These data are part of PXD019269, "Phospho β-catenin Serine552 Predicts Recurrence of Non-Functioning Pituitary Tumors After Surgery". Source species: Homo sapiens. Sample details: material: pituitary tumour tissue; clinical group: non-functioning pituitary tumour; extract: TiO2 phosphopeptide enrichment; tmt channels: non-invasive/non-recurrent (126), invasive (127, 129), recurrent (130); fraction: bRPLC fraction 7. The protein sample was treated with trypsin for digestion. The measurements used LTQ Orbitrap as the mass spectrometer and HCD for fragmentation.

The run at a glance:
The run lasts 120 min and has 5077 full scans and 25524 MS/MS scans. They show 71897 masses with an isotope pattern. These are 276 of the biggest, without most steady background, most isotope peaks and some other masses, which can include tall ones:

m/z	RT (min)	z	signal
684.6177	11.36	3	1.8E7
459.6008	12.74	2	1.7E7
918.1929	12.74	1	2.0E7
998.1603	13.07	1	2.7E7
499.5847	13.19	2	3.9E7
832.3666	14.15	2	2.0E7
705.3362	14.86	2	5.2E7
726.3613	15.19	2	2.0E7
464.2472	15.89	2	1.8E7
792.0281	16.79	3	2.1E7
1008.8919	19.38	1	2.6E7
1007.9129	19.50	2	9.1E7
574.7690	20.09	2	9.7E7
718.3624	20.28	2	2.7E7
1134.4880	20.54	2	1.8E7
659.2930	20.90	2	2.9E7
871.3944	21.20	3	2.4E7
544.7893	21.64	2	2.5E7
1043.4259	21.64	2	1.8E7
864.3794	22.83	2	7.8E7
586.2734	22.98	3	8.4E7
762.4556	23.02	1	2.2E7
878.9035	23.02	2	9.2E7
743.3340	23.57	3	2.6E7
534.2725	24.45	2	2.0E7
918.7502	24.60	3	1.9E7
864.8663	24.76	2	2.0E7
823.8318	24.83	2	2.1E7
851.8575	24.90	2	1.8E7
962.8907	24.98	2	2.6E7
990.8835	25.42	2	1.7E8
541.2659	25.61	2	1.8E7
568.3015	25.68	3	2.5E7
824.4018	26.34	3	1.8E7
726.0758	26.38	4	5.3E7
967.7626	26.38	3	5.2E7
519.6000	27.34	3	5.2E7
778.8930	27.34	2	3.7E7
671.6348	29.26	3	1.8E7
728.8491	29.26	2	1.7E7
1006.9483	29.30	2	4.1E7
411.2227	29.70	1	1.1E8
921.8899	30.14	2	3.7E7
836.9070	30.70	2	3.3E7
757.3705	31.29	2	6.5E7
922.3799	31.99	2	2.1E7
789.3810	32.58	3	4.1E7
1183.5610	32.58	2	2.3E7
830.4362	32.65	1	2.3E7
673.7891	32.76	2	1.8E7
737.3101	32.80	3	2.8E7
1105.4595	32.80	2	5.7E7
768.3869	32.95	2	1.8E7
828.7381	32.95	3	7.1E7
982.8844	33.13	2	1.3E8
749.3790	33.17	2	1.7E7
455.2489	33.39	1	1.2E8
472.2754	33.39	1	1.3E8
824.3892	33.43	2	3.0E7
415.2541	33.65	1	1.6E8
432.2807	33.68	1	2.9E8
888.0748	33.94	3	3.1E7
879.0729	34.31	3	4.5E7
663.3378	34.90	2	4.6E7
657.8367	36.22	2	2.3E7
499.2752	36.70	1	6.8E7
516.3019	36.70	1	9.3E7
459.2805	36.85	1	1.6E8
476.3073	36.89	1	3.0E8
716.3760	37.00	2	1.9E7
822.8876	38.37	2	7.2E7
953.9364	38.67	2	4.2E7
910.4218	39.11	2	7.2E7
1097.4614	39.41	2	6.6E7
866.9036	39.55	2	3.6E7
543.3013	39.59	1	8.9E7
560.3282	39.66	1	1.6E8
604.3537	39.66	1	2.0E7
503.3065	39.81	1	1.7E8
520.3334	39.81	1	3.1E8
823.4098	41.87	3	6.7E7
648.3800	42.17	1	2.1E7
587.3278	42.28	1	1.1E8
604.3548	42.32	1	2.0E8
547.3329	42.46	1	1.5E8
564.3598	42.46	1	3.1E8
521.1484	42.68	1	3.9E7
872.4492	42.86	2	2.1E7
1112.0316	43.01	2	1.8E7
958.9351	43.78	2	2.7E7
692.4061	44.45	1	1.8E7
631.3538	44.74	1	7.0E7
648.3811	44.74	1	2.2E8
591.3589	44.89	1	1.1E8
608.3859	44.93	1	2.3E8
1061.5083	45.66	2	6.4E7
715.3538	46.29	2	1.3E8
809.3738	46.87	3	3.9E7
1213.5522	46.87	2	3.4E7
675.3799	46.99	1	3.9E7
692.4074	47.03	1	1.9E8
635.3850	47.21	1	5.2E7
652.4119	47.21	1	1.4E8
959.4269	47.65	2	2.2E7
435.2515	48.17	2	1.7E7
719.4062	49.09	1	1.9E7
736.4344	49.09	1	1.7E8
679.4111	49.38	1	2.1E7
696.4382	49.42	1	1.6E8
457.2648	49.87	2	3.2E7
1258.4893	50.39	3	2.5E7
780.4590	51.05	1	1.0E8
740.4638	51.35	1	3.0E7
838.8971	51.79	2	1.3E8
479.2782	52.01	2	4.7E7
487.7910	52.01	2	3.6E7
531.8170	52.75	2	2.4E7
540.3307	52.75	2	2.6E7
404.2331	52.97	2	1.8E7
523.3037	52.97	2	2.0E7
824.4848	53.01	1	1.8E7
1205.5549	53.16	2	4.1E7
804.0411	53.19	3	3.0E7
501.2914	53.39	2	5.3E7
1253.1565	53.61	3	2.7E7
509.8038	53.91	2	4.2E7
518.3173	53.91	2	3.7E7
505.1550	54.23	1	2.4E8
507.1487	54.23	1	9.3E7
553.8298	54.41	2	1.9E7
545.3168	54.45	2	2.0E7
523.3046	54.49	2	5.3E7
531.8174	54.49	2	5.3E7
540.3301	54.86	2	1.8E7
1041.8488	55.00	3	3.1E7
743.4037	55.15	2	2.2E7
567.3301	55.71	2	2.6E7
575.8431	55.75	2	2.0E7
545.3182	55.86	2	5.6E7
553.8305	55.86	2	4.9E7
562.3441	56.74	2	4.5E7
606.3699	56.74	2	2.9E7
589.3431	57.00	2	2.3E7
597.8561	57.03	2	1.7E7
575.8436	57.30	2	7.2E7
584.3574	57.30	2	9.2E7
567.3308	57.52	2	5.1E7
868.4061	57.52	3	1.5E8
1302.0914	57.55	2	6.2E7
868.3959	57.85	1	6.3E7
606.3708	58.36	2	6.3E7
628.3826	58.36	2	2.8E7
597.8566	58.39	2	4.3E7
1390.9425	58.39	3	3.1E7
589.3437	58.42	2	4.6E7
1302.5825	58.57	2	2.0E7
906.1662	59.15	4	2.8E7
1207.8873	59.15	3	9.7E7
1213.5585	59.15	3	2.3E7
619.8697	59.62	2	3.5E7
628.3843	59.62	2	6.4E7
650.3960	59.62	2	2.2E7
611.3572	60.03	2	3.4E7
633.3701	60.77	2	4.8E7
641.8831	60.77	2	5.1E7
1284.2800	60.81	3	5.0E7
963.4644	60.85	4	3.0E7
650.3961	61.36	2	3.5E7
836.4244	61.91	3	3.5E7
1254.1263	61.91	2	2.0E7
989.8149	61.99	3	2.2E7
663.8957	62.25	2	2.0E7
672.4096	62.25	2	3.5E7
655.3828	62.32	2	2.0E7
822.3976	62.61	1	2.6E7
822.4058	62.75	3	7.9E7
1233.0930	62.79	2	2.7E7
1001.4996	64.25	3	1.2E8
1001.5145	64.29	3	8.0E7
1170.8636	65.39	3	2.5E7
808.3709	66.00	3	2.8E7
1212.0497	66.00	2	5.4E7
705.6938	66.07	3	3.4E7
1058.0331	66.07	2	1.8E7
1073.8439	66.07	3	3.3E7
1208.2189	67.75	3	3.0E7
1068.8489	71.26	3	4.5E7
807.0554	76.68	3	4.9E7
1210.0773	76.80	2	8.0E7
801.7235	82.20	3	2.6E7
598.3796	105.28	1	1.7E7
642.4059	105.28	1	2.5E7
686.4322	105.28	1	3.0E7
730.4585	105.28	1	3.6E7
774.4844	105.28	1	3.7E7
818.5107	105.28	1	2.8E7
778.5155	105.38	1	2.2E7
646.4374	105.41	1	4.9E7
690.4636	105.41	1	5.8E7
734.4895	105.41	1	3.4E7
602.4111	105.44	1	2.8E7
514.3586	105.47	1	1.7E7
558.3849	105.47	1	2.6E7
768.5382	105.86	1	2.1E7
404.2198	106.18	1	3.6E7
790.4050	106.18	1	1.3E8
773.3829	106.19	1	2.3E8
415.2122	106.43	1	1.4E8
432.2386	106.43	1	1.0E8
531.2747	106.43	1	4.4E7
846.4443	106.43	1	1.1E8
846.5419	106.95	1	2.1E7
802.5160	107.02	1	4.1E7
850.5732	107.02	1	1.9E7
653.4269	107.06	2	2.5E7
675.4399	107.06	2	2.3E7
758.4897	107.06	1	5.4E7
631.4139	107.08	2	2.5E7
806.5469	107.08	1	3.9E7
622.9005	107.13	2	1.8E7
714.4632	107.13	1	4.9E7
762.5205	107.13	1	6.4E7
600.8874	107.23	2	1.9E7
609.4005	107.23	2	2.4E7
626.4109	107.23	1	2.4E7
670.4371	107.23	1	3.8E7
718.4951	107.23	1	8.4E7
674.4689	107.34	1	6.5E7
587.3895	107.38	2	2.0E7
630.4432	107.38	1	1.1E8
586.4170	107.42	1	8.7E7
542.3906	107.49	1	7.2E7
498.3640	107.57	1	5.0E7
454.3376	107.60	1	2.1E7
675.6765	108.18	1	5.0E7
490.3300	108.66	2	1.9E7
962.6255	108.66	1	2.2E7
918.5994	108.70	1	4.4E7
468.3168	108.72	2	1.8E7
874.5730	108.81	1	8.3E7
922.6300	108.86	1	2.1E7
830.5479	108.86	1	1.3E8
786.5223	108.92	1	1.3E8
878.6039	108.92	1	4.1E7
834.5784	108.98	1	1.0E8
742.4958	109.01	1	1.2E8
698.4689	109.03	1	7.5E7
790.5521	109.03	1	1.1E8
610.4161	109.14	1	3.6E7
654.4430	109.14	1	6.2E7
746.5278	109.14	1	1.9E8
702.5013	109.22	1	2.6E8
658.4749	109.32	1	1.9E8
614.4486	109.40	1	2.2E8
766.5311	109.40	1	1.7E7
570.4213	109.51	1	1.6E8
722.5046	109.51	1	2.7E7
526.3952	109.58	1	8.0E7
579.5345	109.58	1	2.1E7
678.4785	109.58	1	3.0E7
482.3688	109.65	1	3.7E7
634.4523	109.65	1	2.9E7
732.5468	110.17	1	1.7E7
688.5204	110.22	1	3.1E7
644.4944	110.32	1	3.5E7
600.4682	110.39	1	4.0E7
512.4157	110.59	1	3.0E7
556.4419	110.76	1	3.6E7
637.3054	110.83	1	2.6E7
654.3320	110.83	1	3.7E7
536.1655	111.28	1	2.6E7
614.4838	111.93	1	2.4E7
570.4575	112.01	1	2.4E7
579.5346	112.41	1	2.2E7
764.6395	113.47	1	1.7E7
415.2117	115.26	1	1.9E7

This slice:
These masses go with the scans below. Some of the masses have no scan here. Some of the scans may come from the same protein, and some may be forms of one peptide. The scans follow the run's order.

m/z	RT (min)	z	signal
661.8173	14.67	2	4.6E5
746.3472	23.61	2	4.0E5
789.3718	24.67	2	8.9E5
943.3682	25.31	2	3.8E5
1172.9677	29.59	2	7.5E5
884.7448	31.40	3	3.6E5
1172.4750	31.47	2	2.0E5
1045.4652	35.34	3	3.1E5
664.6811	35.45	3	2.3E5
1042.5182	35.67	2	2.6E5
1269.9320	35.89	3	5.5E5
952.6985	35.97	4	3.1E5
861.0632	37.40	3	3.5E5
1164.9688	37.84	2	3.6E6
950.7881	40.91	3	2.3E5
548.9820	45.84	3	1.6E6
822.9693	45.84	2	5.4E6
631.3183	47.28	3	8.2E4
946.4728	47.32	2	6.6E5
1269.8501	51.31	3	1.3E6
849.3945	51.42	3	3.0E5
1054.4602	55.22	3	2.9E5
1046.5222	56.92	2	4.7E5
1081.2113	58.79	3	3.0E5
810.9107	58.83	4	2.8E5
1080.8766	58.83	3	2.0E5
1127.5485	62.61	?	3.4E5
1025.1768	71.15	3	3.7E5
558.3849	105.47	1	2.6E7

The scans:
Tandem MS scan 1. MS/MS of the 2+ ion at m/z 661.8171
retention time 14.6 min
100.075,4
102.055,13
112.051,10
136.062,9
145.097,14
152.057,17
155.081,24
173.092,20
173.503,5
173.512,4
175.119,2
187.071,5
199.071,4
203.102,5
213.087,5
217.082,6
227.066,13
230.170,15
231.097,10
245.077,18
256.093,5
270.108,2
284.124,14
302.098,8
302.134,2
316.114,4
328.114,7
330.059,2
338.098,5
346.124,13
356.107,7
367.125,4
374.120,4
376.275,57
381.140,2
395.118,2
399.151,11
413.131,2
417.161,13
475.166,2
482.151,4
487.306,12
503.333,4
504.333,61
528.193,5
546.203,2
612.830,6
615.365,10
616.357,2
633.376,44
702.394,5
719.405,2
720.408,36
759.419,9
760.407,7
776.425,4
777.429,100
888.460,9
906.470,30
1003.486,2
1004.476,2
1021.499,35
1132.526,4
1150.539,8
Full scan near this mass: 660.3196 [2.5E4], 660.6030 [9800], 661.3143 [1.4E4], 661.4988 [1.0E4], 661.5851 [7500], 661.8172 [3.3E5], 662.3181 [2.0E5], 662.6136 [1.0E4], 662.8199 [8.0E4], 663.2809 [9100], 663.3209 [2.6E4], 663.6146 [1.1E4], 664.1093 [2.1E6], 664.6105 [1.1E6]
Ions assigned:
376.275	y1+ +K[+229.1629]
504.333	y2+ +Q
633.376	y3+ +E
720.408	y4+ +S
777.429	y5+ +G
906.470	y6+ +E
1021.499	y7+ +D
1150.539	y8+ +E
173.092	b2+ +AT
302.134	b3+ +E
417.161	b4+ +D
546.203	b5+ +E
487.306	y2-NH3+
615.365	y3-H2O+
702.394	y4-H2O+
759.419	y5-H2O+
760.407	y5-NH3+
888.460	y6-H2O+
1003.486	y7-H2O+
1004.476	y7-NH3+
1132.526	y8-H2O+
155.081	b2-H2O+
284.124	b3-H2O+
399.151	b4-H2O+
528.193	b5-H2O+
145.097	a2+
187.071	internal-EG
199.071	internal-SE-H2O
203.102	internal-TE-CO
213.087	internal-TE-H2O
217.082	internal-SE
227.066	internal-ED-H2O
231.097	internal-TE
245.077	internal-ED
302.098	internal-DEG
328.114	internal-TED-H2O
346.124	internal-TED
356.107	internal-EDE-H2O
374.120	internal-EDE
475.166	internal-TEDE
102.055	immonium E
230.170	cleaved tag
Candidate peptides:
* ATEDEGSEQK[+229.1629] 99%

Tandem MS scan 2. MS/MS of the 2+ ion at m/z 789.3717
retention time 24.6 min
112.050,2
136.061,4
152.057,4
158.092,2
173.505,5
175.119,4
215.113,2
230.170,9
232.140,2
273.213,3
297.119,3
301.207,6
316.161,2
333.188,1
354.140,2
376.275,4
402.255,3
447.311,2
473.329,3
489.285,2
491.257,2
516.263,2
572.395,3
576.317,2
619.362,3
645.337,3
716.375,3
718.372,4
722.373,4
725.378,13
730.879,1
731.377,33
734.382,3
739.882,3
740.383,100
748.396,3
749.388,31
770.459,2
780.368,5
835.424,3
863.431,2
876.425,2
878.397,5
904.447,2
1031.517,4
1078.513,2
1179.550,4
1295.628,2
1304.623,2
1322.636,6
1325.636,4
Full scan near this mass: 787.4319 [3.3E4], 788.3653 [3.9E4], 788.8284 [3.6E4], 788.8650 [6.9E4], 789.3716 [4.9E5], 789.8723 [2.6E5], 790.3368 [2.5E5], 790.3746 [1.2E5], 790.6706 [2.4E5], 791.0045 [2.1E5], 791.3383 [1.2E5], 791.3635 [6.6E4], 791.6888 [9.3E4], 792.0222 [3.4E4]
Ions assigned:
175.119	y1+ +R
232.140	y2+ +G
333.188	y3+ +T
491.257	y5+ +SA
748.396	y8+ +GSL
835.424	y9+ +S
301.207	b1+ +[+229.1629]-A
402.255	b2+ +T
489.285	b3+ +S
576.317	b4+ +S
158.092	y1-NH3+
215.113	y2-NH3+
316.161	y3-NH3+
904.447	y10-H3PO4+
1078.513	y12-H3PO4+
1179.550	y13-H3PO4+
645.337	b5-H3PO4+
876.425	b8-H3PO4+
273.213	a1+
740.383	parent-H3PO4++
780.368	parent-H2O++
230.170	cleaved tag
Candidate peptides:
* [+229.1629]-ATSSS[+79.9663]SGSLSATGR 95%

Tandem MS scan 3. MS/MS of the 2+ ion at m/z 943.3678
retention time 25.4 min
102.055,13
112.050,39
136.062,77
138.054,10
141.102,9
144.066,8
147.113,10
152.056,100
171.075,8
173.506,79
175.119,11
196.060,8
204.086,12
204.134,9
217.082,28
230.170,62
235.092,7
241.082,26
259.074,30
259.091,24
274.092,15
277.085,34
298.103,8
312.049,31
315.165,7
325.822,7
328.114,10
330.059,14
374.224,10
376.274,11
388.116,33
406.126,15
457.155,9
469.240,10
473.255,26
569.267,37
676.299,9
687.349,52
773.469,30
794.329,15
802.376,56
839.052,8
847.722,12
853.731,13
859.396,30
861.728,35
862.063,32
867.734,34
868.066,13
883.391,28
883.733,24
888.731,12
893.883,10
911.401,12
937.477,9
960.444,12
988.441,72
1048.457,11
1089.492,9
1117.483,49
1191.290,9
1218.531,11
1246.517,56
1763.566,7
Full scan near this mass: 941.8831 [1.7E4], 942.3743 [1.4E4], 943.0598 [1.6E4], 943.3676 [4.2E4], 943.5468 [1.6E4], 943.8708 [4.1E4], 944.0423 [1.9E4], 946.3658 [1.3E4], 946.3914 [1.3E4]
Ions assigned:
235.092	y2+ +DT
374.224	b2+ +[+229.1629]-SG
687.349	b5+ +PTD
802.376	b6+ +D
859.396	b7+ +G
988.441	b8+ +E
1117.483	b9+ +E
1246.517	b10+ +E
102.055	y1-H2O+
217.082	y2-H2O+
960.444	a8+
1089.492	a9+
1218.531	a10+
388.116	internal-EEM[+15.9949]-H2O
406.126	internal-EEM[+15.9949]
230.170	cleaved tag
Candidate peptides:
* [+229.1629]-SGPTDDGEEEM[+15.9949]EEDT 99%

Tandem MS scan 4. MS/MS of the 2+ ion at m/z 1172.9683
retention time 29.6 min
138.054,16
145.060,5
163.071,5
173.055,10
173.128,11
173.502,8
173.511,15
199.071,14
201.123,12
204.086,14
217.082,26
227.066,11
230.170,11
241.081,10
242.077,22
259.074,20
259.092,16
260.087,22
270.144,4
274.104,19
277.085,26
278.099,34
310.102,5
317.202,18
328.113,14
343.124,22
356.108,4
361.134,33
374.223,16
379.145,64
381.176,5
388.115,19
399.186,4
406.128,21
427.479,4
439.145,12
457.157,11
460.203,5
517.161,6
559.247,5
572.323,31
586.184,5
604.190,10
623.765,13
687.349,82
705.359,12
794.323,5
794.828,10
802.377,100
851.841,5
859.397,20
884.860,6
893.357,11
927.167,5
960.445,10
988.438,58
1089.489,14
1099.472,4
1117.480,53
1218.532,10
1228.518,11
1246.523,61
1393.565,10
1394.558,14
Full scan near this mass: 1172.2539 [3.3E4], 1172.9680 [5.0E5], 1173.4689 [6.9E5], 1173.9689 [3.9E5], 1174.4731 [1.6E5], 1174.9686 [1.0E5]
Relative to scan 3, the neutral mass is about 459.20 Da heavier. The peaks in common include scan 3's b2+, b5+, b6+, b7+, b8+, b9+ and b10+.
Ions assigned:
163.071	y2+ +GS
278.099	y3+ +N[+0.9840]
379.145	y4+ +T
317.202	b1+ +[+229.1629]-S
374.223	b2+ +G
572.323	b4+ +PT
687.349	b5+ +D
802.377	b6+ +D
859.397	b7+ +G
988.438	b8+ +E
1117.480	b9+ +E
1246.523	b10+ +E
1393.565	b11+ +M[+15.9949]
145.060	y2-H2O+
260.087	y3-H2O+
361.134	y4-H2O+
460.203	y5-H2O+
1099.472	b9-H2O+
1228.518	b10-H2O+
960.445	a8+
1089.489	a9+
1218.532	a10+
173.055	internal-DG
173.128	internal-TV-CO
199.071	internal-TD-H2O
201.123	internal-TV
217.082	internal-TD
241.081	internal-EE-H2O
259.074	internal-EM[+15.9949]-H2O
259.092	internal-EE
274.104	internal-TN[+0.9840]G
277.085	internal-EM[+15.9949]
388.115	internal-EEM[+15.9949]-H2O
406.128	internal-EEM[+15.9949]
230.170	cleaved tag
1394.558	b11+ 13C
Candidate peptides:
* [+229.1629]-SGPTDDGEEEM[+15.9949]EEDTVTN[+0.9840]GS 98%

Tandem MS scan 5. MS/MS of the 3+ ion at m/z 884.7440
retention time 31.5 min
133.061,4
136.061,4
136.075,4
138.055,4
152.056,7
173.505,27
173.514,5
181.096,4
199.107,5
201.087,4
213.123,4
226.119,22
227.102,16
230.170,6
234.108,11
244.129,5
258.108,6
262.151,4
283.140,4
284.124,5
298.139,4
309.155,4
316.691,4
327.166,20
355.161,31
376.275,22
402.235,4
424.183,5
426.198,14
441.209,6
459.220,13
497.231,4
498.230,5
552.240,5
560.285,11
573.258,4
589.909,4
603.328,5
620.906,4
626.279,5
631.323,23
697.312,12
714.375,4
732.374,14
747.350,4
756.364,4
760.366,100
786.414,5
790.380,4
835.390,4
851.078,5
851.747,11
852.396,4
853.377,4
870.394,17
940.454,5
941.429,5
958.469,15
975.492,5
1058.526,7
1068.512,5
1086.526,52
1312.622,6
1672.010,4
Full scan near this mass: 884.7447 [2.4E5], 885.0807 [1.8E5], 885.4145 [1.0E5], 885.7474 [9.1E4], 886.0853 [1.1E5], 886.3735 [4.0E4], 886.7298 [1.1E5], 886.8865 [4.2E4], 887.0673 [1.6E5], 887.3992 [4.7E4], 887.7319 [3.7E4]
Ions assigned:
133.061	y1+ +N
234.108	y2+ +T
459.220	y4+ +PQ
573.258	y6+ +GG
870.394	y9+ +PAE
941.429	y10+ +A
560.285	b3+ +[+229.1629]-DSQ
631.323	b4+ +A
760.366	b5+ +E
958.469	b7+ +PT
1086.526	b8+ +Q
1312.622	b10+ +PE
441.209	y4-H2O+
498.230	y5-H2O+
940.454	b7-H2O+
1068.512	b8-H2O+
603.328	a4+
732.374	a5+
1058.526	a8+
181.096	internal-PT-H2O
199.107	internal-PT
201.087	internal-AE
226.119	internal-QP
227.102	internal-EP
258.108	internal-EQ
283.140	internal-GPQ
298.139	internal-AEP
309.155	internal-PTQ-H2O
327.166	internal-PTQ
355.161	internal-QPE
426.198	internal-QAEP
497.231	internal-PEQAA
626.279	internal-PEQAAE
230.170	cleaved tag
Candidate peptides:
* [+229.1629]-DSQAEPTQPEQAAEAPAEGGPQTN 99%

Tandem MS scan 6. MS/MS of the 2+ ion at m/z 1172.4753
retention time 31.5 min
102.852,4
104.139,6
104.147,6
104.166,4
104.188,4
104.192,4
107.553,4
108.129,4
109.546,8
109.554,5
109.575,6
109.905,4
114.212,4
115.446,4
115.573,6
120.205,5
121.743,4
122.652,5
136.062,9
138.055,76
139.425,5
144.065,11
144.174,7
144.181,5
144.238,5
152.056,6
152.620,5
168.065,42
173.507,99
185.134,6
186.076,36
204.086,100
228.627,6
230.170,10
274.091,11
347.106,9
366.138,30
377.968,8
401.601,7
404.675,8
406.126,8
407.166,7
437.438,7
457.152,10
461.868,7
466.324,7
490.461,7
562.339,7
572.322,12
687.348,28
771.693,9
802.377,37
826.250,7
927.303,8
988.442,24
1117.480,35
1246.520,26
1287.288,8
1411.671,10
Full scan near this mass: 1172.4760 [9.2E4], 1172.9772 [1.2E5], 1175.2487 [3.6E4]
Compared with scan 4, the neutral mass is about 0.99 Da lighter. The peaks in common include that scan's b4+, b5+, b6+, b8+, b9+ and b10+.
Ions assigned:
572.322	b4+
687.348	b5+ +D
802.377	b6+ +D
988.442	b8+ +GE
1117.480	b9+ +E
1246.520	b10+ +E
230.170	cleaved tag
Candidate peptides:
* [+229.1629]-SGPTDDGEEEM[+15.9949]EEDTVTNGS 90%

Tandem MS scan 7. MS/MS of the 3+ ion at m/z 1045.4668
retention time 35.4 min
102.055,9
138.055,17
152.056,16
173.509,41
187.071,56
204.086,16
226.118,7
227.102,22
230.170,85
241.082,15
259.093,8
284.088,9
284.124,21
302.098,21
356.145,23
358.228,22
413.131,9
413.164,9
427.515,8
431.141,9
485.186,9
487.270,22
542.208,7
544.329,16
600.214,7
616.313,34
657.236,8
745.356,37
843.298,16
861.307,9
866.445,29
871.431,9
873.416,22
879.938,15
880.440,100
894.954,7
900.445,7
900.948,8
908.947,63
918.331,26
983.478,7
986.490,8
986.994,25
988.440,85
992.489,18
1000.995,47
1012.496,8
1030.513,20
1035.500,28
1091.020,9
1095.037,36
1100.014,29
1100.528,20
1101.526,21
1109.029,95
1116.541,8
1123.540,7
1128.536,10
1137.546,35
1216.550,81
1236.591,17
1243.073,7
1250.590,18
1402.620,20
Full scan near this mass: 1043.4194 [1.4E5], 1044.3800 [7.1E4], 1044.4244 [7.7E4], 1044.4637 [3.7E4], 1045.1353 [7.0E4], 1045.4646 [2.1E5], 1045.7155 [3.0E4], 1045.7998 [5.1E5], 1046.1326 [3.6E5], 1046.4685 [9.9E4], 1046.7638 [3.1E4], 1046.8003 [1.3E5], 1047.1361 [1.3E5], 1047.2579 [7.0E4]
Ions assigned:
861.307	y8+
918.331	y9+ +G
358.228	b1+ +[+229.1629]-Q
487.270	b2+ +E
616.313	b3+ +E
745.356	b4+ +E
873.416	b5+ +Q
988.440	b6+ +D
1101.526	b7+ +L
1216.550	b8+ +D
1402.620	b10+ +GE
880.440	b11++ +K[+229.1629]
908.947	b12++ +G
1000.995	b14++ +PS
1109.029	b16++ +SE
1137.546	b17++ +G
1250.590	b19++ +PE
187.071	y2-H2O+
843.298	y8-H2O+
871.431	b11-H2O++
900.445	b12-NH3++
992.489	b14-NH3++
1035.500	b15-H2O++
1128.536	b17-H2O++
227.102	internal-PE
241.082	internal-EE-H2O
259.093	internal-EE
284.088	internal-DGE-H2O
284.124	internal-EGP
302.098	internal-DGE
356.145	internal-PEE
413.164	internal-EGPE
431.141	internal-EEDG
485.186	internal-PEEE
544.329	internal-GEK[+229.1629]
600.214	internal-PEEED
657.236	internal-PEEEDG
102.055	immonium E
230.170	cleaved tag
900.948	b12-NH3++ 13C
Candidate peptides:
* [+229.1629]-QEEEQDLDGEK[+229.1629]GPSSEGPEEEDGEG 99%

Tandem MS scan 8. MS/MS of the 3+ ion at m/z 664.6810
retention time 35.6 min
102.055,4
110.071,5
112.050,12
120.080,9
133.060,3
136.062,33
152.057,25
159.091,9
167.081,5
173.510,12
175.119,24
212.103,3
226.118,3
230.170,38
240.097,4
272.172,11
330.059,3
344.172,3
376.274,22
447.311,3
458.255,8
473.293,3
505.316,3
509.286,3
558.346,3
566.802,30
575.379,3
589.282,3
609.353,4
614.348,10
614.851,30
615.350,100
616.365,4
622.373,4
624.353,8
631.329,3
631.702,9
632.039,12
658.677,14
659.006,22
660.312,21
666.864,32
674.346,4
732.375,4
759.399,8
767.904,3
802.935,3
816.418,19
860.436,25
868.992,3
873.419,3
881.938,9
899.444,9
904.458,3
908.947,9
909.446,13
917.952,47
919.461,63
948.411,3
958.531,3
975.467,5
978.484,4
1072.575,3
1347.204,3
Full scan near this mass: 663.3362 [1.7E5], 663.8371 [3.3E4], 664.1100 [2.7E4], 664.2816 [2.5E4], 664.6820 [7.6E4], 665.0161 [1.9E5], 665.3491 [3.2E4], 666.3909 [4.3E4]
Ions assigned:
175.119	y1+ +R
732.375	y6+
860.436	y7+ +Q
975.467	y8+ +D
666.864	y9++ +K[+229.1629]
458.255	b2+ +[+229.1629]-NN
660.312	b4+ +SD
509.286	b5++ +K[+229.1629]
566.802	b6++ +D
674.346	b8++ +QS
759.399	b10++ +LG
816.418	b11++ +N
909.446	b12++ +W
344.172	y2-NH3+
658.677	parent-H2O+++
659.006	parent-NH3+++
159.091	immonium W
230.170	cleaved tag
Candidate peptides:
* [+229.1629]-NNSDK[+229.1629]DQSLGNWR 99%

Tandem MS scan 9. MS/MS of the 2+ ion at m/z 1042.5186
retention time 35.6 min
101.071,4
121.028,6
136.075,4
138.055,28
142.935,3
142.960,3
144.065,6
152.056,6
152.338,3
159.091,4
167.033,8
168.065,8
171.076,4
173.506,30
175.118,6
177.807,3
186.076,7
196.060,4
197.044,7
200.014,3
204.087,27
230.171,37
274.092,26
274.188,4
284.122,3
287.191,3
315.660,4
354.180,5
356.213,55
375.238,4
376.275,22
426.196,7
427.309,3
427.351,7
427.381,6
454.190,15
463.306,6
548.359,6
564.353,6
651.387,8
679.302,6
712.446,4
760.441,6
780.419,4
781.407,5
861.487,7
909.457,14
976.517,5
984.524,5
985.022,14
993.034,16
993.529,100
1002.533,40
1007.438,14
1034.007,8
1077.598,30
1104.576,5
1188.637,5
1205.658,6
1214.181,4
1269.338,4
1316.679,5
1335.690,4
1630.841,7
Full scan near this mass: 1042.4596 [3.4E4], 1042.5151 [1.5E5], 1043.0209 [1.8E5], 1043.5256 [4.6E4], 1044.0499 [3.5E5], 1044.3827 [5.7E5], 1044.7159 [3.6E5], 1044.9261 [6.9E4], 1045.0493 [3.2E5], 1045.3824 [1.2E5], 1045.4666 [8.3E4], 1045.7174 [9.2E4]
Ions assigned:
376.275	y1+ +K[+229.1629]
463.306	y2+ +S
564.353	y3+ +T
651.387	y4+ +S
780.419	y5+ +E
1077.598	y8+ +PSL
1205.658	y9+ +Q
1630.841	y13+
287.191	b1+ +[+229.1629]-G
454.190	b2+ +S[+79.9663]
679.302	b4+ +PQ
1007.438	b7+ +AEQ
1188.637	y9-NH3+
1316.679	y10-H2O+
356.213	b2-H3PO4+
781.407	b6-H3PO4+
909.457	b7-H3PO4+
426.196	a2+
993.529	parent-H3PO4++
1034.007	parent-NH3++
101.071	immonium Q
230.171	cleaved tag
Candidate peptides:
* [+229.1629]-GS[+79.9663]PQAEQPSLESTSK[+229.1629] 99%

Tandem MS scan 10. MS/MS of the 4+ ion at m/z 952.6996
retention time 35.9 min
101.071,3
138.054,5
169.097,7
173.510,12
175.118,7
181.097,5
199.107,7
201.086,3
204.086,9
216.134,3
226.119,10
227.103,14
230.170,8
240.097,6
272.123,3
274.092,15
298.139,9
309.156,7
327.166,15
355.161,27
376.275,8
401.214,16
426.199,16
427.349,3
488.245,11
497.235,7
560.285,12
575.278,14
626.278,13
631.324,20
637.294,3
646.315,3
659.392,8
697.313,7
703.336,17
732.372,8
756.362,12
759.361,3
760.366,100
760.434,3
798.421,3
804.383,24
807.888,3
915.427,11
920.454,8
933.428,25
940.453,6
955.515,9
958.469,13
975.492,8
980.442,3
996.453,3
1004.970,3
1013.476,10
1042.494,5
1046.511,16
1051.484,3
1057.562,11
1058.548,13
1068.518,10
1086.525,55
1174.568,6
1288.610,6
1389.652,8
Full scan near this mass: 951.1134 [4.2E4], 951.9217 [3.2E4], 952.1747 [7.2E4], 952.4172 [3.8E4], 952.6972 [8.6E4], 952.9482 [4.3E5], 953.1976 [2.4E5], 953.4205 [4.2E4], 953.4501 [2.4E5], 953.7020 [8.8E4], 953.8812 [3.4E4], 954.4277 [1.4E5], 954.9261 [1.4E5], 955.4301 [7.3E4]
Relative to scan 5, this peptide measures about 1155.56 Da heavier. Recurring here: that scan's b3+, b4+, b5+, b7+ and b8+. Moved by the same mass: that scan's y1+ to 1288.610 (y12+ here), y2+ to 1389.652 (y13+ here).
Ions assigned:
175.118	y1+ +R
401.214	y3+ +PE
488.245	y4+ +S
575.278	y5+ +S
646.315	y6+ +A
703.336	y7+ +G
804.383	y8+ +T
933.428	y9+ +E
1046.511	y10+ +L
1174.568	y11+ +Q
1288.610	y12+ +N
1389.652	y13+ +T
759.361	y14++ +Q
807.888	y15++ +P
1013.476	y20++
560.285	b3+ +[+229.1629]-DSQ
631.324	b4+ +A
760.366	b5+ +E
958.469	b7+ +PT
1086.525	b8+ +Q
1004.970	y20-NH3++
940.453	b7-H2O+
1068.518	b8-H2O+
732.372	a5+
169.097	internal-AP
181.097	internal-PT-H2O
199.107	internal-PT
201.086	internal-AE
226.119	internal-QP
227.103	internal-EP
272.123	internal-AAE
298.139	internal-AEP
309.156	internal-PTQ-H2O
327.166	internal-PTQ
355.161	internal-QPE
426.199	internal-QAEP
497.235	internal-PEQAA
626.278	internal-PEQAAE
101.071	immonium Q
230.170	cleaved tag
Candidate peptides:
* [+229.1629]-DSQAEPTQPEQAAEAPAEGGPQTNQLETGASSPER 99%

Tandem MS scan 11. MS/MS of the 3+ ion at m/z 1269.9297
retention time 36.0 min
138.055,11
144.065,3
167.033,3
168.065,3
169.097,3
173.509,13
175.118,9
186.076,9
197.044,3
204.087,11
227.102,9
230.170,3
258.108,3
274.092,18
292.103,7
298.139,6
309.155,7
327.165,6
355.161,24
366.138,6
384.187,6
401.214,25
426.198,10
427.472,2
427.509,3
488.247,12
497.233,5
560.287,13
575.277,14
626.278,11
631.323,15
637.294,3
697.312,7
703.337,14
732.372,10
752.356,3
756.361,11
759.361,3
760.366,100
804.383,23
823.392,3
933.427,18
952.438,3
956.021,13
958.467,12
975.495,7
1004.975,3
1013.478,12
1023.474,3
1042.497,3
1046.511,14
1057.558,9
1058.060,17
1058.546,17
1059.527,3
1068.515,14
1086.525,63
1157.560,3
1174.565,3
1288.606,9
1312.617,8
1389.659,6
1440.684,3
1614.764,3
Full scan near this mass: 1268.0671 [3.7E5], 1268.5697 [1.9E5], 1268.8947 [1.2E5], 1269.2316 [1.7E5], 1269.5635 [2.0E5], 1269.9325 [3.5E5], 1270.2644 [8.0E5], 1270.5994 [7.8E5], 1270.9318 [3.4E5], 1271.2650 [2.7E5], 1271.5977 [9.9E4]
The same neutral mass as scan 10, at another charge and at about the same time. Shared peaks include that scan's y8+, y9+, y10+, y11+, y12+, y13+, y14++ and y20++.
Ions assigned:
175.118	y1+ +R
401.214	y3+ +PE
488.247	y4+ +S
575.277	y5+ +S
703.337	y7+ +GA
804.383	y8+ +T
933.427	y9+ +E
1046.511	y10+ +L
1174.565	y11+ +Q
1288.606	y12+ +N
1389.659	y13+ +T
759.361	y14++ +Q
1614.764	y15+ +P
1013.478	y20++
560.287	b3+ +[+229.1629]-DSQ
631.323	b4+ +A
760.366	b5+ +E
958.467	b7+ +PT
1086.525	b8+ +Q
1312.617	b10+ +PE
1440.684	b11+ +Q
384.187	y3-NH3+
1068.515	b8-H2O+
732.372	a5+
169.097	internal-AP
227.102	internal-EP
258.108	internal-EQ
298.139	internal-AEP
309.155	internal-PTQ-H2O
327.165	internal-PTQ
355.161	internal-QPE
426.198	internal-QAEP
497.233	internal-PEQAA
626.278	internal-PEQAAE
230.170	cleaved tag
Candidate peptides:
* [+229.1629]-DSQAEPTQPEQAAEAPAEGGPQTNQLETGASSPER 99%

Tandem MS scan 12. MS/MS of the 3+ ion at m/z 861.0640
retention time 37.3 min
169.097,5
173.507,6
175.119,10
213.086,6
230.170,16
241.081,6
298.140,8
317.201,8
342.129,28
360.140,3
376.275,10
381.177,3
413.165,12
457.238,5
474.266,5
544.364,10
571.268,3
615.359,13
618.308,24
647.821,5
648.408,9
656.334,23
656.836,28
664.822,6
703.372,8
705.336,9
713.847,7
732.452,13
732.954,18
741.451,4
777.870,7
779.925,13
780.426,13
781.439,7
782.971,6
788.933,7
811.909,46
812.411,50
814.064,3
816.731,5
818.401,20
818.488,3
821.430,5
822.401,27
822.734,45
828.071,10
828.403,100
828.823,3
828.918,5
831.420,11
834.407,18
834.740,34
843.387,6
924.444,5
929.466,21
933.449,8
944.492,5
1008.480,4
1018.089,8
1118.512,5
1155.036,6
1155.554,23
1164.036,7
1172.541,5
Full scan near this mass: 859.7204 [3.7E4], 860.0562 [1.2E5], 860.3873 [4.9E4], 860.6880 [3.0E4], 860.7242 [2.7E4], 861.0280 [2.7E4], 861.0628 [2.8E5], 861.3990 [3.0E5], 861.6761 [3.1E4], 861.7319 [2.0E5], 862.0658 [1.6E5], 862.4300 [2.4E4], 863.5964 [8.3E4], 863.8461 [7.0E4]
Ions assigned:
175.119	y1+ +R
474.266	y4+ +PTT
703.372	y7+ +AAS
929.466	y9+ +PE
1155.554	y11+ +PE
656.334	y12++ +R
713.847	y13++ +D
811.909	y15++ +PV
317.201	b1+ +[+229.1629]-S
618.308	b3+ +WD
705.336	b4+ +S
457.238	y4-NH3+
647.821	y12-NH3++
933.449	y18-H3PO4++
1172.541	b9-H3PO4+
664.822	b10-H3PO4++
777.870	b12-H3PO4++
1155.036	b20-H3PO4++
828.403	parent-H3PO4+++
298.140	internal-PEA
230.170	cleaved tag
656.836	y12++ 13C
812.411	y15++ 13C
Candidate peptides:
* [+229.1629]-SWDSSS[+79.9663]PVDRPEPEAASPTTR 80%
* [+229.1629]-SWDSS[+79.9663]SPVDRPEPEAASPTTR 15%
The site of the modification is ambiguous.

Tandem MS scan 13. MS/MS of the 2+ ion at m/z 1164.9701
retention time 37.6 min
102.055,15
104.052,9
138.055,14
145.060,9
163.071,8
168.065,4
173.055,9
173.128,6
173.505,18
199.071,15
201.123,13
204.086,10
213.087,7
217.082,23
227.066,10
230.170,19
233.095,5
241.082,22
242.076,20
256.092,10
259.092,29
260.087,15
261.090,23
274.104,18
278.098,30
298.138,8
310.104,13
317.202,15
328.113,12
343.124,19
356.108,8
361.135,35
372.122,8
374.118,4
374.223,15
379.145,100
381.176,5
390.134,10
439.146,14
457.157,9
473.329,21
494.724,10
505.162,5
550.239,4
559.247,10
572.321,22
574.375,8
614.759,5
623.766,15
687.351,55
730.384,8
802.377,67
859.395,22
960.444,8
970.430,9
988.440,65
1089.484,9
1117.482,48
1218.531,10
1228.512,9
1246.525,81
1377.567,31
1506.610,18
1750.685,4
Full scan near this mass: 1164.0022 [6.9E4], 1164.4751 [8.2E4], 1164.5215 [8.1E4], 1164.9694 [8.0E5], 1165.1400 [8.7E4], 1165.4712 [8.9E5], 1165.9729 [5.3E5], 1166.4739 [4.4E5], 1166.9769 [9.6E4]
Relative to scan 4, this peptide measures about 16.00 Da lighter. Shared peaks include that scan's b6+, b7+, b8+, b9+, b10+, y2+, y3+ and y4+. Moved by the same mass: that scan's b11+ to 1377.567.
Ions assigned:
163.071	y2+ +GS
278.098	y3+ +N[+0.9840]
379.145	y4+ +T
317.202	b1+ +[+229.1629]-S
374.223	b2+ +G
572.321	b4+ +PT
687.351	b5+ +D
802.377	b6+ +D
859.395	b7+ +G
988.440	b8+ +E
1117.482	b9+ +E
1246.525	b10+ +E
1377.567	b11+ +M
1506.610	b12+ +E
1750.685	b14+ +ED
145.060	y2-H2O+
260.087	y3-H2O+
361.135	y4-H2O+
970.430	b8-H2O+
1228.512	b10-H2O+
960.444	a8+
1089.484	a9+
1218.531	a10+
173.055	internal-DG
173.128	internal-TV-CO
199.071	internal-TD-H2O
201.123	internal-TV
217.082	internal-TD
233.095	internal-EM-CO
241.082	internal-EE-H2O
256.092	internal-TN[+0.9840]G-H2O
259.092	internal-EE
261.090	internal-EM
274.104	internal-TN[+0.9840]G
356.108	internal-EED-H2O
372.122	internal-EEM-H2O
374.118	internal-EED
390.134	internal-EEM
505.162	internal-MEED
102.055	immonium E
104.052	immonium M
230.170	cleaved tag
Candidate peptides:
* [+229.1629]-SGPTDDGEEEMEEDTVTN[+0.9840]GS 99%

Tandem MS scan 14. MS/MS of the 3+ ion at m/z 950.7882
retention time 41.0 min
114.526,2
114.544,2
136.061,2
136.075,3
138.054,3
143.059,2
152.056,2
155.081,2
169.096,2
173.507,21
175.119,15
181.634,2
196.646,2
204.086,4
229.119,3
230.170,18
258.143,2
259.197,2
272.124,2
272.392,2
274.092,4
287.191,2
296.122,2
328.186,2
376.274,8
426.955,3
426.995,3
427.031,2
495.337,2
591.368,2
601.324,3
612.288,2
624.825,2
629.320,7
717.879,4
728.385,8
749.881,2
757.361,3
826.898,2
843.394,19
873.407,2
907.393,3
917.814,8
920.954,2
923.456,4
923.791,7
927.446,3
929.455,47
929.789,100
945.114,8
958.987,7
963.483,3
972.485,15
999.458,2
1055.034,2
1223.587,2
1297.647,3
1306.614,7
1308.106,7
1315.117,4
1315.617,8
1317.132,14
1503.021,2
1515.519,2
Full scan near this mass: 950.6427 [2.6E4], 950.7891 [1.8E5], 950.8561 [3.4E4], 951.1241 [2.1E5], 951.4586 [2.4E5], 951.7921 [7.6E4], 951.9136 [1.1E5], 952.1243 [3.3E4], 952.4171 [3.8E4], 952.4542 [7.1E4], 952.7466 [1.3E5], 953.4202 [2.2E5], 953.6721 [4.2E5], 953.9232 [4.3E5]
Ions assigned:
175.119	y1+ +R
907.393	y9+
749.881	y12++ +AYK[+229.1629]
287.191	b1+ +[+229.1629]-G
629.320	b4+ +NNN
728.385	b5+ +V
972.485	b13++
843.394	y9-CH4SO+
717.879	y12-CH4SO++
612.288	b4-NH3+
963.483	b13-H2O++
259.197	a1+
601.324	a4+
929.455	parent-CH4SO+++
945.114	parent-NH3+++
136.075	immonium Y
230.170	cleaved tag
929.789	parent-CH4SO+++ 13C
Candidate peptides:
* [+229.1629]-GNNNVMSNYEAYK[+229.1629]PSTGAM[+15.9949]GDR 90%

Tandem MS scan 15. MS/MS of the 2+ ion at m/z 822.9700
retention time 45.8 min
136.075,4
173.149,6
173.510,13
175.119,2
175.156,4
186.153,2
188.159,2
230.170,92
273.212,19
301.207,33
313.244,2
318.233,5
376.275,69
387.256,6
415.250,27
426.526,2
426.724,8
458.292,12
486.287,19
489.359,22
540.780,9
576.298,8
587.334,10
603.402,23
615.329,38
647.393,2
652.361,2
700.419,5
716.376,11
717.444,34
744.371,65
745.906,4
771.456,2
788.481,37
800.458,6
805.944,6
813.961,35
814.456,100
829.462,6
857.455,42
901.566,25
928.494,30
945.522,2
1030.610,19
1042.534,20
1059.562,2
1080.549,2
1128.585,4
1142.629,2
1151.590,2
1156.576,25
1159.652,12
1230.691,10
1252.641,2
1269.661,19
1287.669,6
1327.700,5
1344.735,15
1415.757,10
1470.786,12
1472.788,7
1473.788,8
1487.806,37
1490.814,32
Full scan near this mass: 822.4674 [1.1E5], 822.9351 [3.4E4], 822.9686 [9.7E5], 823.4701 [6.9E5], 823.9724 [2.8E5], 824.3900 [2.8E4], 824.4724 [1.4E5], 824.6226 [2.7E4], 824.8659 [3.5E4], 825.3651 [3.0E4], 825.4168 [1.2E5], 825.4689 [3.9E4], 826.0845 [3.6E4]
Ions assigned:
376.275	y1+ +K[+229.1629]
489.359	y2+ +L
603.402	y3+ +N
717.444	y4+ +N
788.481	y5+ +A
901.566	y6+ +L
1030.610	y7+ +E
1159.652	y8+ +E
1230.691	y9+ +A
1344.735	y10+ +N
301.207	b1+ +[+229.1629]-A
415.250	b2+ +N
486.287	b3+ +A
615.329	b4+ +E
744.371	b5+ +E
857.455	b6+ +L
928.494	b7+ +A
1042.534	b8+ +N
1156.576	b9+ +N
1269.661	b10+ +L
700.419	y4-NH3+
771.456	y5-NH3+
1142.629	y8-NH3+
1327.700	y10-NH3+
1252.641	b10-NH3+
273.212	a1+
387.256	a2+
458.292	a3+
587.334	a4+
716.376	a5+
829.462	a6+
1128.585	a9+
813.961	parent-H2O++
814.456	parent-NH3++
230.170	cleaved tag
Candidate peptides:
* [+229.1629]-ANAEELANNLK[+229.1629] 99%

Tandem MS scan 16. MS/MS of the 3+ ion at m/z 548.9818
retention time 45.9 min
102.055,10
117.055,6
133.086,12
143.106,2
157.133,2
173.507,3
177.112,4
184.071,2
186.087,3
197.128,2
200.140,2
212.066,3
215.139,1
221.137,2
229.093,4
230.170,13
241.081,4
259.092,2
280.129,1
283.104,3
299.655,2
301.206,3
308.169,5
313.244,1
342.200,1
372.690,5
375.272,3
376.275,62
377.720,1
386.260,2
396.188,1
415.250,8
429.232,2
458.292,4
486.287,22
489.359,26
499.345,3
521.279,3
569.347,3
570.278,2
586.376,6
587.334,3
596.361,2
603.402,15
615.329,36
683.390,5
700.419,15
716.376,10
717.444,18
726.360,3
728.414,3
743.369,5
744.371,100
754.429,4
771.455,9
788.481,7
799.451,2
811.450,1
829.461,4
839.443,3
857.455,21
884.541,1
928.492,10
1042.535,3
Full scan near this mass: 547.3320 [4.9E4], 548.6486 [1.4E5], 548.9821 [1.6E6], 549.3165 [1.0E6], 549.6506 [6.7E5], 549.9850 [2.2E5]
The same neutral mass as scan 15, at another charge and at about the same time. Shared peaks include scan 15's b6+, b7+, b8+, y1+, y2+, y3+, y4+ and y5+.
Ions assigned:
376.275	y1+ +K[+229.1629]
489.359	y2+ +L
603.402	y3+ +N
717.444	y4+ +N
788.481	y5+ +A
301.206	b1+ +[+229.1629]-A
415.250	b2+ +N
486.287	b3+ +A
615.329	b4+ +E
744.371	b5+ +E
857.455	b6+ +L
928.492	b7+ +A
1042.535	b8+ +N
586.376	y3-NH3+
700.419	y4-NH3+
771.455	y5-NH3+
884.541	y6-NH3+
726.360	b5-H2O+
839.443	b6-H2O+
458.292	a3+
587.334	a4+
716.376	a5+
829.461	a6+
186.087	internal-NA
229.093	internal-NN
241.081	internal-EE-H2O
259.092	internal-EE
102.055	immonium E
230.170	cleaved tag
Candidate peptides:
* [+229.1629]-ANAEELANNLK[+229.1629] 99%

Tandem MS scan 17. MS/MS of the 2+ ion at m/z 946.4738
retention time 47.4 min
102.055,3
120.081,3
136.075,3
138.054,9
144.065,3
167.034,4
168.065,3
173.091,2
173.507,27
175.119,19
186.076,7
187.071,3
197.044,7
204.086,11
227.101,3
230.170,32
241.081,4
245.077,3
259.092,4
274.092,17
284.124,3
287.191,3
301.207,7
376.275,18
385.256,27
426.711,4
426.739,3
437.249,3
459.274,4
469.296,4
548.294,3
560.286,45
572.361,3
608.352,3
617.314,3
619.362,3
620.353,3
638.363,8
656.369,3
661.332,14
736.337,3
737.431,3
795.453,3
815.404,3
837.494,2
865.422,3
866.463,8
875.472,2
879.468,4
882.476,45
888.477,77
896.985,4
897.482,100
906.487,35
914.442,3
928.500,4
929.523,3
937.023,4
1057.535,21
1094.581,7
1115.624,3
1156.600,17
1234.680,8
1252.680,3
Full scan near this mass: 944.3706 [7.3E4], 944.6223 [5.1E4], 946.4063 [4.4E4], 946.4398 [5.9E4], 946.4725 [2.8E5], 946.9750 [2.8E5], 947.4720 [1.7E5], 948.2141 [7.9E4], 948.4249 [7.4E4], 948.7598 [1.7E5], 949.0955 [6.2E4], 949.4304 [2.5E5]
Ions assigned:
175.119	y1+ +R
385.256	y3+ +PL
736.337	y6+ +PSS[+79.9663]
287.191	b1+ +[+229.1629]-G
560.286	b4+ +TGD
661.332	b5+ +T
815.404	b7+ +PG
928.500	b8+ +L
1057.535	b9+ +E
1156.600	b10+ +V
638.363	y6-H3PO4+
737.431	y7-H3PO4+
866.463	y8-H3PO4+
1234.680	y12-H3PO4+
897.482	parent-H3PO4++
102.055	immonium E
230.170	cleaved tag
Candidate peptides:
* [+229.1629]-GTGDTPGLEVPSS[+79.9663]PLR 85%
* [+229.1629]-GTGDTPGLEVPS[+79.9663]SPLR 10%
The site of the modification is ambiguous.

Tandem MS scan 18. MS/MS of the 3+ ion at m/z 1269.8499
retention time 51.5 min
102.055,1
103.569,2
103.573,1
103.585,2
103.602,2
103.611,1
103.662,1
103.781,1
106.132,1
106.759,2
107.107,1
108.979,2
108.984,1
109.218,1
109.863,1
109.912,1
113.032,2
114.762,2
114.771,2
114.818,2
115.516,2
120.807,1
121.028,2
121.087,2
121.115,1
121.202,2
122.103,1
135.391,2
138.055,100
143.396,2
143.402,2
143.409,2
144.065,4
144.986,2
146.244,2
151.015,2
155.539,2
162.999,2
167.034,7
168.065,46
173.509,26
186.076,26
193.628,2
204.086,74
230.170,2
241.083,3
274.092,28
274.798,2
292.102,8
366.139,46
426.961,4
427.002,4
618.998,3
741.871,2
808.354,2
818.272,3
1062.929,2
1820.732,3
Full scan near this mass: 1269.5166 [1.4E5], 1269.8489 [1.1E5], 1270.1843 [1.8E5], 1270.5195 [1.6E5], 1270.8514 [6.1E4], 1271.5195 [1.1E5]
Ions assigned: none made
Candidate peptides: no confident match

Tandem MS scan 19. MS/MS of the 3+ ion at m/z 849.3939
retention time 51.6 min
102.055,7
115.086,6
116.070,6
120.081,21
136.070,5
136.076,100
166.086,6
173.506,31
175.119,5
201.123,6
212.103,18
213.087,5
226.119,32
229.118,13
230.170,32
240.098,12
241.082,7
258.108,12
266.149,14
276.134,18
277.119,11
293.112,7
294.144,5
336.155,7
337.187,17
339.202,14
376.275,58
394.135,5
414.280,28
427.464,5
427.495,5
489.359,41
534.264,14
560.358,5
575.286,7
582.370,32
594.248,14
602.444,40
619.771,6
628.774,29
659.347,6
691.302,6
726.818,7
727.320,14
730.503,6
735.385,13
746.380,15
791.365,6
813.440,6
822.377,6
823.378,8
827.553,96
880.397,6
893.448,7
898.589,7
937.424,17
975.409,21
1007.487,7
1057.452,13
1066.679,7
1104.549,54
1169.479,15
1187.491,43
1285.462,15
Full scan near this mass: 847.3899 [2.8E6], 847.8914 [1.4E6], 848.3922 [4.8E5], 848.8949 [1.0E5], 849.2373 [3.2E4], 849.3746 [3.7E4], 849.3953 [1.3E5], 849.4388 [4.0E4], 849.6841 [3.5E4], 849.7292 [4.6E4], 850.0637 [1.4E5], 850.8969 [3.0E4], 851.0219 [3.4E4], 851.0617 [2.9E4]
Ions assigned:
376.275	y1+ +K[+229.1629]
489.359	y2+ +I
602.444	y3+ +L
730.503	y4+ +Q
827.553	y5+ +P
414.280	y5++
898.589	y6+ +A
1066.679	y8+ +PA
582.370	y9++ +P
575.286	b3+ +[+229.1629]-ESE
791.365	b5+ +SE
975.409	b7-H3PO4+
1285.462	b9-H3PO4+
266.149	internal-PPA
337.187	internal-PPAA
339.202	internal-PQL
102.055	immonium E
230.170	cleaved tag
Candidate peptides:
* [+229.1629]-ESESES[+79.9663]DET[+79.9663]PPAAPQLIK[+229.1629] 85%
* [+229.1629]-ESES[+79.9663]ESDET[+79.9663]PPAAPQLIK[+229.1629] 15%
The site of the modification is ambiguous.

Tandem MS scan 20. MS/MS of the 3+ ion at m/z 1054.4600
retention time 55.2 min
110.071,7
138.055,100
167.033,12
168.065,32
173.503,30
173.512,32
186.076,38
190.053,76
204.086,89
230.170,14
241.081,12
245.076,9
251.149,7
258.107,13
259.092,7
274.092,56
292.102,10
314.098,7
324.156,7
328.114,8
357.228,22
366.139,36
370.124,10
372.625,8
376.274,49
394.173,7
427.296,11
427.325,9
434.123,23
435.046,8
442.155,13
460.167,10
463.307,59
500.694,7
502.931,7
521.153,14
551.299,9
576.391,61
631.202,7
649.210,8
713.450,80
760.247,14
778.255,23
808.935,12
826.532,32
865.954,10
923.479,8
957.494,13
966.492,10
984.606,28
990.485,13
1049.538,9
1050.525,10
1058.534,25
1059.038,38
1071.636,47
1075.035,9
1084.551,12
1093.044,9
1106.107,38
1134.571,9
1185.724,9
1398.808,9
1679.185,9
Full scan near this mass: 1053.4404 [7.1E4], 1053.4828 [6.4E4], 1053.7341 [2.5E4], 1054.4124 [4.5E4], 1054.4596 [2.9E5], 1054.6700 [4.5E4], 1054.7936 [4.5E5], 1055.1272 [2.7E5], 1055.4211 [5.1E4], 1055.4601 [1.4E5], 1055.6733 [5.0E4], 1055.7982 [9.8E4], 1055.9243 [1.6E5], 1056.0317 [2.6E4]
Ions assigned:
376.274	y1+ +K[+229.1629]
463.307	y2+ +S
576.391	y3+ +L
713.450	y4+ +H
357.228	y4++
826.532	y5+ +L
984.606	y7+ +SA
1071.636	y8+ +S
808.935	y13++
865.954	y14++ +N
966.492	y16++ +SN
1058.534	y18++ +PS
190.053	b1+ +[+42.0106]-M[+15.9949]
434.123	b3+ +ED
521.153	b4+ +S
649.210	b5+ +Q
778.255	b6+ +E
957.494	y16-H2O++
1049.538	y18-H2O++
1093.044	y19-H3PO4++
370.124	b3-CH4SO+
631.202	b5-H2O+
760.247	b6-H2O+
241.081	internal-EE-H2O
245.076	internal-ED
251.149	internal-LH
258.107	internal-QE
259.092	internal-EE
460.167	internal-EDSQ
110.071	immonium H
230.170	cleaved tag
1059.038	y18++ 13C
Candidate peptides:
* [+42.0106]-M[+15.9949]EDSQETS[+79.9663]PSSNNSSEELSSALHLSK[+229.1629] 90%

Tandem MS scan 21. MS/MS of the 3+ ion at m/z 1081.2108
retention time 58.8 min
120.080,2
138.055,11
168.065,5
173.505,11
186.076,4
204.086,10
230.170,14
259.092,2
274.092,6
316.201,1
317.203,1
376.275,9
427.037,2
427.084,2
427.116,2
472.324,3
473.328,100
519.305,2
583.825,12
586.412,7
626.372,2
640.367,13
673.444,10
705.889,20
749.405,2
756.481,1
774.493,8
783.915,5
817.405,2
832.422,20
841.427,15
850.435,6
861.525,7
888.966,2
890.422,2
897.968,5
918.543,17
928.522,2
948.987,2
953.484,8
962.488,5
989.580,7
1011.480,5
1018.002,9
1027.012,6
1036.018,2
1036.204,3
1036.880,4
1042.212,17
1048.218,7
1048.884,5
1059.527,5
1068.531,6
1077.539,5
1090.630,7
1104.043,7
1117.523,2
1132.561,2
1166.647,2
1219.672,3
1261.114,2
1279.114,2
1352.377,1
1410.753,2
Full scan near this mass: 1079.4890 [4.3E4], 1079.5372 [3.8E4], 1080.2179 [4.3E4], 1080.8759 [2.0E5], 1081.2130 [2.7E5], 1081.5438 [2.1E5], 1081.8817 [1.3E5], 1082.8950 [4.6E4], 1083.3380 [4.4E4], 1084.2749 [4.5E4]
Ions assigned:
376.275	y1+ +K[+229.1629]
473.328	y2+ +P
586.412	y3+ +I
673.444	y4+ +S
774.493	y5+ +T
861.525	y6+ +S
918.543	y7+ +G
989.580	y8+ +A
1090.630	y9+ +T
1219.672	y10+ +E
317.203	b1+ +[+229.1629]-S
519.305	b5++
1166.647	b6+ +E
583.825	b6++
640.367	b7++ +L
705.889	b8++ +M
749.405	b9++ +S
890.422	b11++ +S[+79.9663]D
1011.480	b13++ +LE
756.481	y5-H2O+
783.915	b10-H3PO4++
841.427	b11-H3PO4++
897.968	b12-H3PO4++
962.488	b13-H3PO4++
1027.012	b14-H3PO4++
1077.539	b15-H3PO4++
1117.523	b15-H2O++
1279.114	b20-H3PO4++
1048.218	parent-H3PO4+++
259.092	internal-EE
120.080	immonium F
230.170	cleaved tag
Candidate peptides:
* [+229.1629]-SFSK[+229.1629]EELMSS[+79.9663]DLEETAGSTSIPK[+229.1629] via the M+1 peak 90%
* [+229.1629]-SFSK[+229.1629]EELMS[+79.9663]SDLEETAGSTSIPK[+229.1629] via the M+1 peak 5%
The site of the modification is ambiguous.

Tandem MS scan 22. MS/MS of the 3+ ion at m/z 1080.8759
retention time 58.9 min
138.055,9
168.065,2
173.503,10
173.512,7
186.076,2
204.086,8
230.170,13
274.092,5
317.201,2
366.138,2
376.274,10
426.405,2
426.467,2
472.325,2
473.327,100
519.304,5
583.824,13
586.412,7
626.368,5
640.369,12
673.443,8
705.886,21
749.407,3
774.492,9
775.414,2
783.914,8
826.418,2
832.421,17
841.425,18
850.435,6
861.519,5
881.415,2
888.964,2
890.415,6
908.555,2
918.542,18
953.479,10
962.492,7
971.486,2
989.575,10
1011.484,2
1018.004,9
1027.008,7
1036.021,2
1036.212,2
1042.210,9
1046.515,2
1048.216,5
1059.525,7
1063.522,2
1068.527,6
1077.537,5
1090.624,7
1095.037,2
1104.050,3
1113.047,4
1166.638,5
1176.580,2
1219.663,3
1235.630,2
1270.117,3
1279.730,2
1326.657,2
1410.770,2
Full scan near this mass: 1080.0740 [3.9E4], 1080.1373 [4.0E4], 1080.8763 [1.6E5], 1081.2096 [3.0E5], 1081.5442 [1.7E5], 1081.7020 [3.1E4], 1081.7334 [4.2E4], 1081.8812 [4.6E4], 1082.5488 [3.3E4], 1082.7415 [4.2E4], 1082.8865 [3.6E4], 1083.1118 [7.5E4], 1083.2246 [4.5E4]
Ions assigned:
376.274	y1+ +K[+229.1629]
473.327	y2+ +P
586.412	y3+ +I
673.443	y4+ +S
774.492	y5+ +T
861.519	y6+ +S
918.542	y7+ +G
989.575	y8+ +A
1090.624	y9+ +T
1219.663	y10+ +E
317.201	b1+ +[+229.1629]-S
908.555	b4+ +FSK[+229.1629]
519.304	b5++ +E
1166.638	b6+ +E
583.824	b6++
1279.730	b7+ +L
640.369	b7++
1410.770	b8+ +M
705.886	b8++
749.407	b9++ +S
890.415	b11++ +S[+79.9663]D
1011.484	b13++ +LE
783.914	b10-H3PO4++
841.425	b11-H3PO4++
881.415	b11-H2O++
962.492	b13-H3PO4++
1027.008	b14-H3PO4++
1077.537	b15-H3PO4++
1113.047	b16-H3PO4++
1048.216	parent-H3PO4+++
230.170	cleaved tag
Candidate peptides:
* [+229.1629]-SFSK[+229.1629]EELMSS[+79.9663]DLEETAGSTSIPK[+229.1629] 85%
* [+229.1629]-SFSK[+229.1629]EELMS[+79.9663]SDLEETAGSTSIPK[+229.1629] 15%
The site of the modification is ambiguous.

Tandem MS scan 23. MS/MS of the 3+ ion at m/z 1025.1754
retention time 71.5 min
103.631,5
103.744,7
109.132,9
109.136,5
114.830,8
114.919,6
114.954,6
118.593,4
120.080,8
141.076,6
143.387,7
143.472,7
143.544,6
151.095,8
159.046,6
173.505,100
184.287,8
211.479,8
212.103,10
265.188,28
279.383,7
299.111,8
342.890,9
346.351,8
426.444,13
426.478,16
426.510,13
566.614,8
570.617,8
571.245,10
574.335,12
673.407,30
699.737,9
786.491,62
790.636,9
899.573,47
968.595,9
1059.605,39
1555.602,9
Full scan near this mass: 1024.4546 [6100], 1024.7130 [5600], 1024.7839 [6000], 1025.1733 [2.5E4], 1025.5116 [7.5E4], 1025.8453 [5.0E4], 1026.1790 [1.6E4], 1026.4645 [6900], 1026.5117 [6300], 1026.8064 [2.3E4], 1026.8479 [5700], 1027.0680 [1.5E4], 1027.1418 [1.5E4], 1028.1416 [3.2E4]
Ions assigned:
574.335	b4+
673.407	b5+ +V
786.491	b6+ +L
899.573	b7+ +I
1059.605	b8+ +C[+57.0215]
571.245	y5-H2O+
120.080	immonium F
Candidate peptides:
* [+229.1629]-GTSVVLIC[+57.0215]PQDGM[+15.9949]EAIPNPFIQQQDA 35%
* [+229.1629]-GTSVVLIC[+57.0215]P[+15.9949]QDGMEAIPNPFIQQQDA 10%
* [+229.1629]-GTSVVLIC[+57.0215]PQDGMEAIPNP[+15.9949]FIQQQDA 5%
* [+229.1629]-GTSVVLIC[+57.0215]PQDGMEAIP[+15.9949]NPFIQQQDA 5%
The site of the modification is ambiguous.

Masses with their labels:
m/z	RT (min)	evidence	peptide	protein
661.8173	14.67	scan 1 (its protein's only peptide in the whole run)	ATEDEGSEQK[+229.1629]	SERPINC1 (rests on one peptide)
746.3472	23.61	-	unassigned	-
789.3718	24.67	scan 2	[+229.1629]-ATSSS[+79.9663]SGSLSATGR	LMNB2
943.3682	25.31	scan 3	[+229.1629]-SGPTDDGEEEM[+15.9949]EEDT	SNRPA1
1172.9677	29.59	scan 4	[+229.1629]-SGPTDDGEEEM[+15.9949]EEDTVTN[+0.9840]GS	SNRPA1
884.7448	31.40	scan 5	[+229.1629]-DSQAEPTQPEQAAEAPAEGGPQTN	ZBTB20
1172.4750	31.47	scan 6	[+229.1629]-SGPTDDGEEEM[+15.9949]EEDTVTNGS	SNRPA1
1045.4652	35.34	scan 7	[+229.1629]-QEEEQDLDGEK[+229.1629]GPSSEGPEEEDGEG	MXRA7
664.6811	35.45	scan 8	[+229.1629]-NNSDK[+229.1629]DQSLGNWR	LMNB2
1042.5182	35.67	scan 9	[+229.1629]-GS[+79.9663]PQAEQPSLESTSK[+229.1629]	ZC3HC1
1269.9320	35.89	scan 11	[+229.1629]-DSQAEPTQPEQAAEAPAEGGPQTNQLETGASSPER	ZBTB20
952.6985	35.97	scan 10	[+229.1629]-DSQAEPTQPEQAAEAPAEGGPQTNQLETGASSPER	ZBTB20
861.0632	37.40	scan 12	[+229.1629]-SWDSSS[+79.9663]PVDRPEPEAASPTTR (site uncertain)	ZC3HC1
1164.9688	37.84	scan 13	[+229.1629]-SGPTDDGEEEMEEDTVTN[+0.9840]GS	SNRPA1
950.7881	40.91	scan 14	[+229.1629]-GNNNVMSNYEAYK[+229.1629]PSTGAM[+15.9949]GDR	DDX42
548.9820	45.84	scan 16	[+229.1629]-ANAEELANNLK[+229.1629]	DDX42
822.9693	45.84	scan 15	[+229.1629]-ANAEELANNLK[+229.1629]	DDX42
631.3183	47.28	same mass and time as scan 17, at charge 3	[+229.1629]-GTGDTPGLEVPSS[+79.9663]PLR (site uncertain)	ZC3HC1
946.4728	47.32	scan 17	[+229.1629]-GTGDTPGLEVPSS[+79.9663]PLR (site uncertain)	ZC3HC1
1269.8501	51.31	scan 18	unassigned	-
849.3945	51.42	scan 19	[+229.1629]-ESESES[+79.9663]DET[+79.9663]PPAAPQLIK[+229.1629] (site uncertain)	DKC1
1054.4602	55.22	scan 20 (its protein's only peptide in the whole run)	[+42.0106]-M[+15.9949]EDSQETS[+79.9663]PSSNNSSEELSSALHLSK[+229.1629]	NECAB1 (rests on one peptide)
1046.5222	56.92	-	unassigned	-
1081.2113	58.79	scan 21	[+229.1629]-SFSK[+229.1629]EELMSS[+79.9663]DLEETAGSTSIPK[+229.1629] via the M+1 peak (site uncertain)	NOP56
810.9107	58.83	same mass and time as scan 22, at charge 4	[+229.1629]-SFSK[+229.1629]EELMSS[+79.9663]DLEETAGSTSIPK[+229.1629] (site uncertain)	NOP56
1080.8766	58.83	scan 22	[+229.1629]-SFSK[+229.1629]EELMSS[+79.9663]DLEETAGSTSIPK[+229.1629] (site uncertain)	NOP56
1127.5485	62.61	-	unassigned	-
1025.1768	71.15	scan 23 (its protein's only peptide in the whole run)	[+229.1629]-GTSVVLIC[+57.0215]PQDGM[+15.9949]EAIPNPFIQQQDA (only a guess)	LSM7, if the peptide is right (rests on one peptide)
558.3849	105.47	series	probably an ethoxylated polymer, in a series 44.026 Da apart in neutral mass	-

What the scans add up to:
- Scans 2 and 8: 2 peptides of Lamin-B2 (LMNB2, Q03252). These scans cover residues 417-430 and 490-502 of its 620 residues.
- Scans 3, 4, 6 and 13: 2 peptides of U2 small nuclear ribonucleoprotein A' (SNRPA1, P09661). These scans cover residues 236-255 of its 255 residues.
- Scans 5, 10 and 11: 2 peptides of Zinc finger and BTB domain-containing protein 20 (ZBTB20, Q9HC78). These scans cover residues 401-435 of its 741 residues.
- Scans 9, 12 and 17: 3 peptides of Zinc finger C3HC-type protein 1 (ZC3HC1, Q86WB0). These scans cover residues 61-75, 354-374 and 383-398 of its 502 residues.
- Scans 14, 15 and 16: 2 peptides of ATP-dependent RNA helicase DDX42 (DDX42, Q86XP3). These scans cover residues 509-519 and 674-695 of its 938 residues.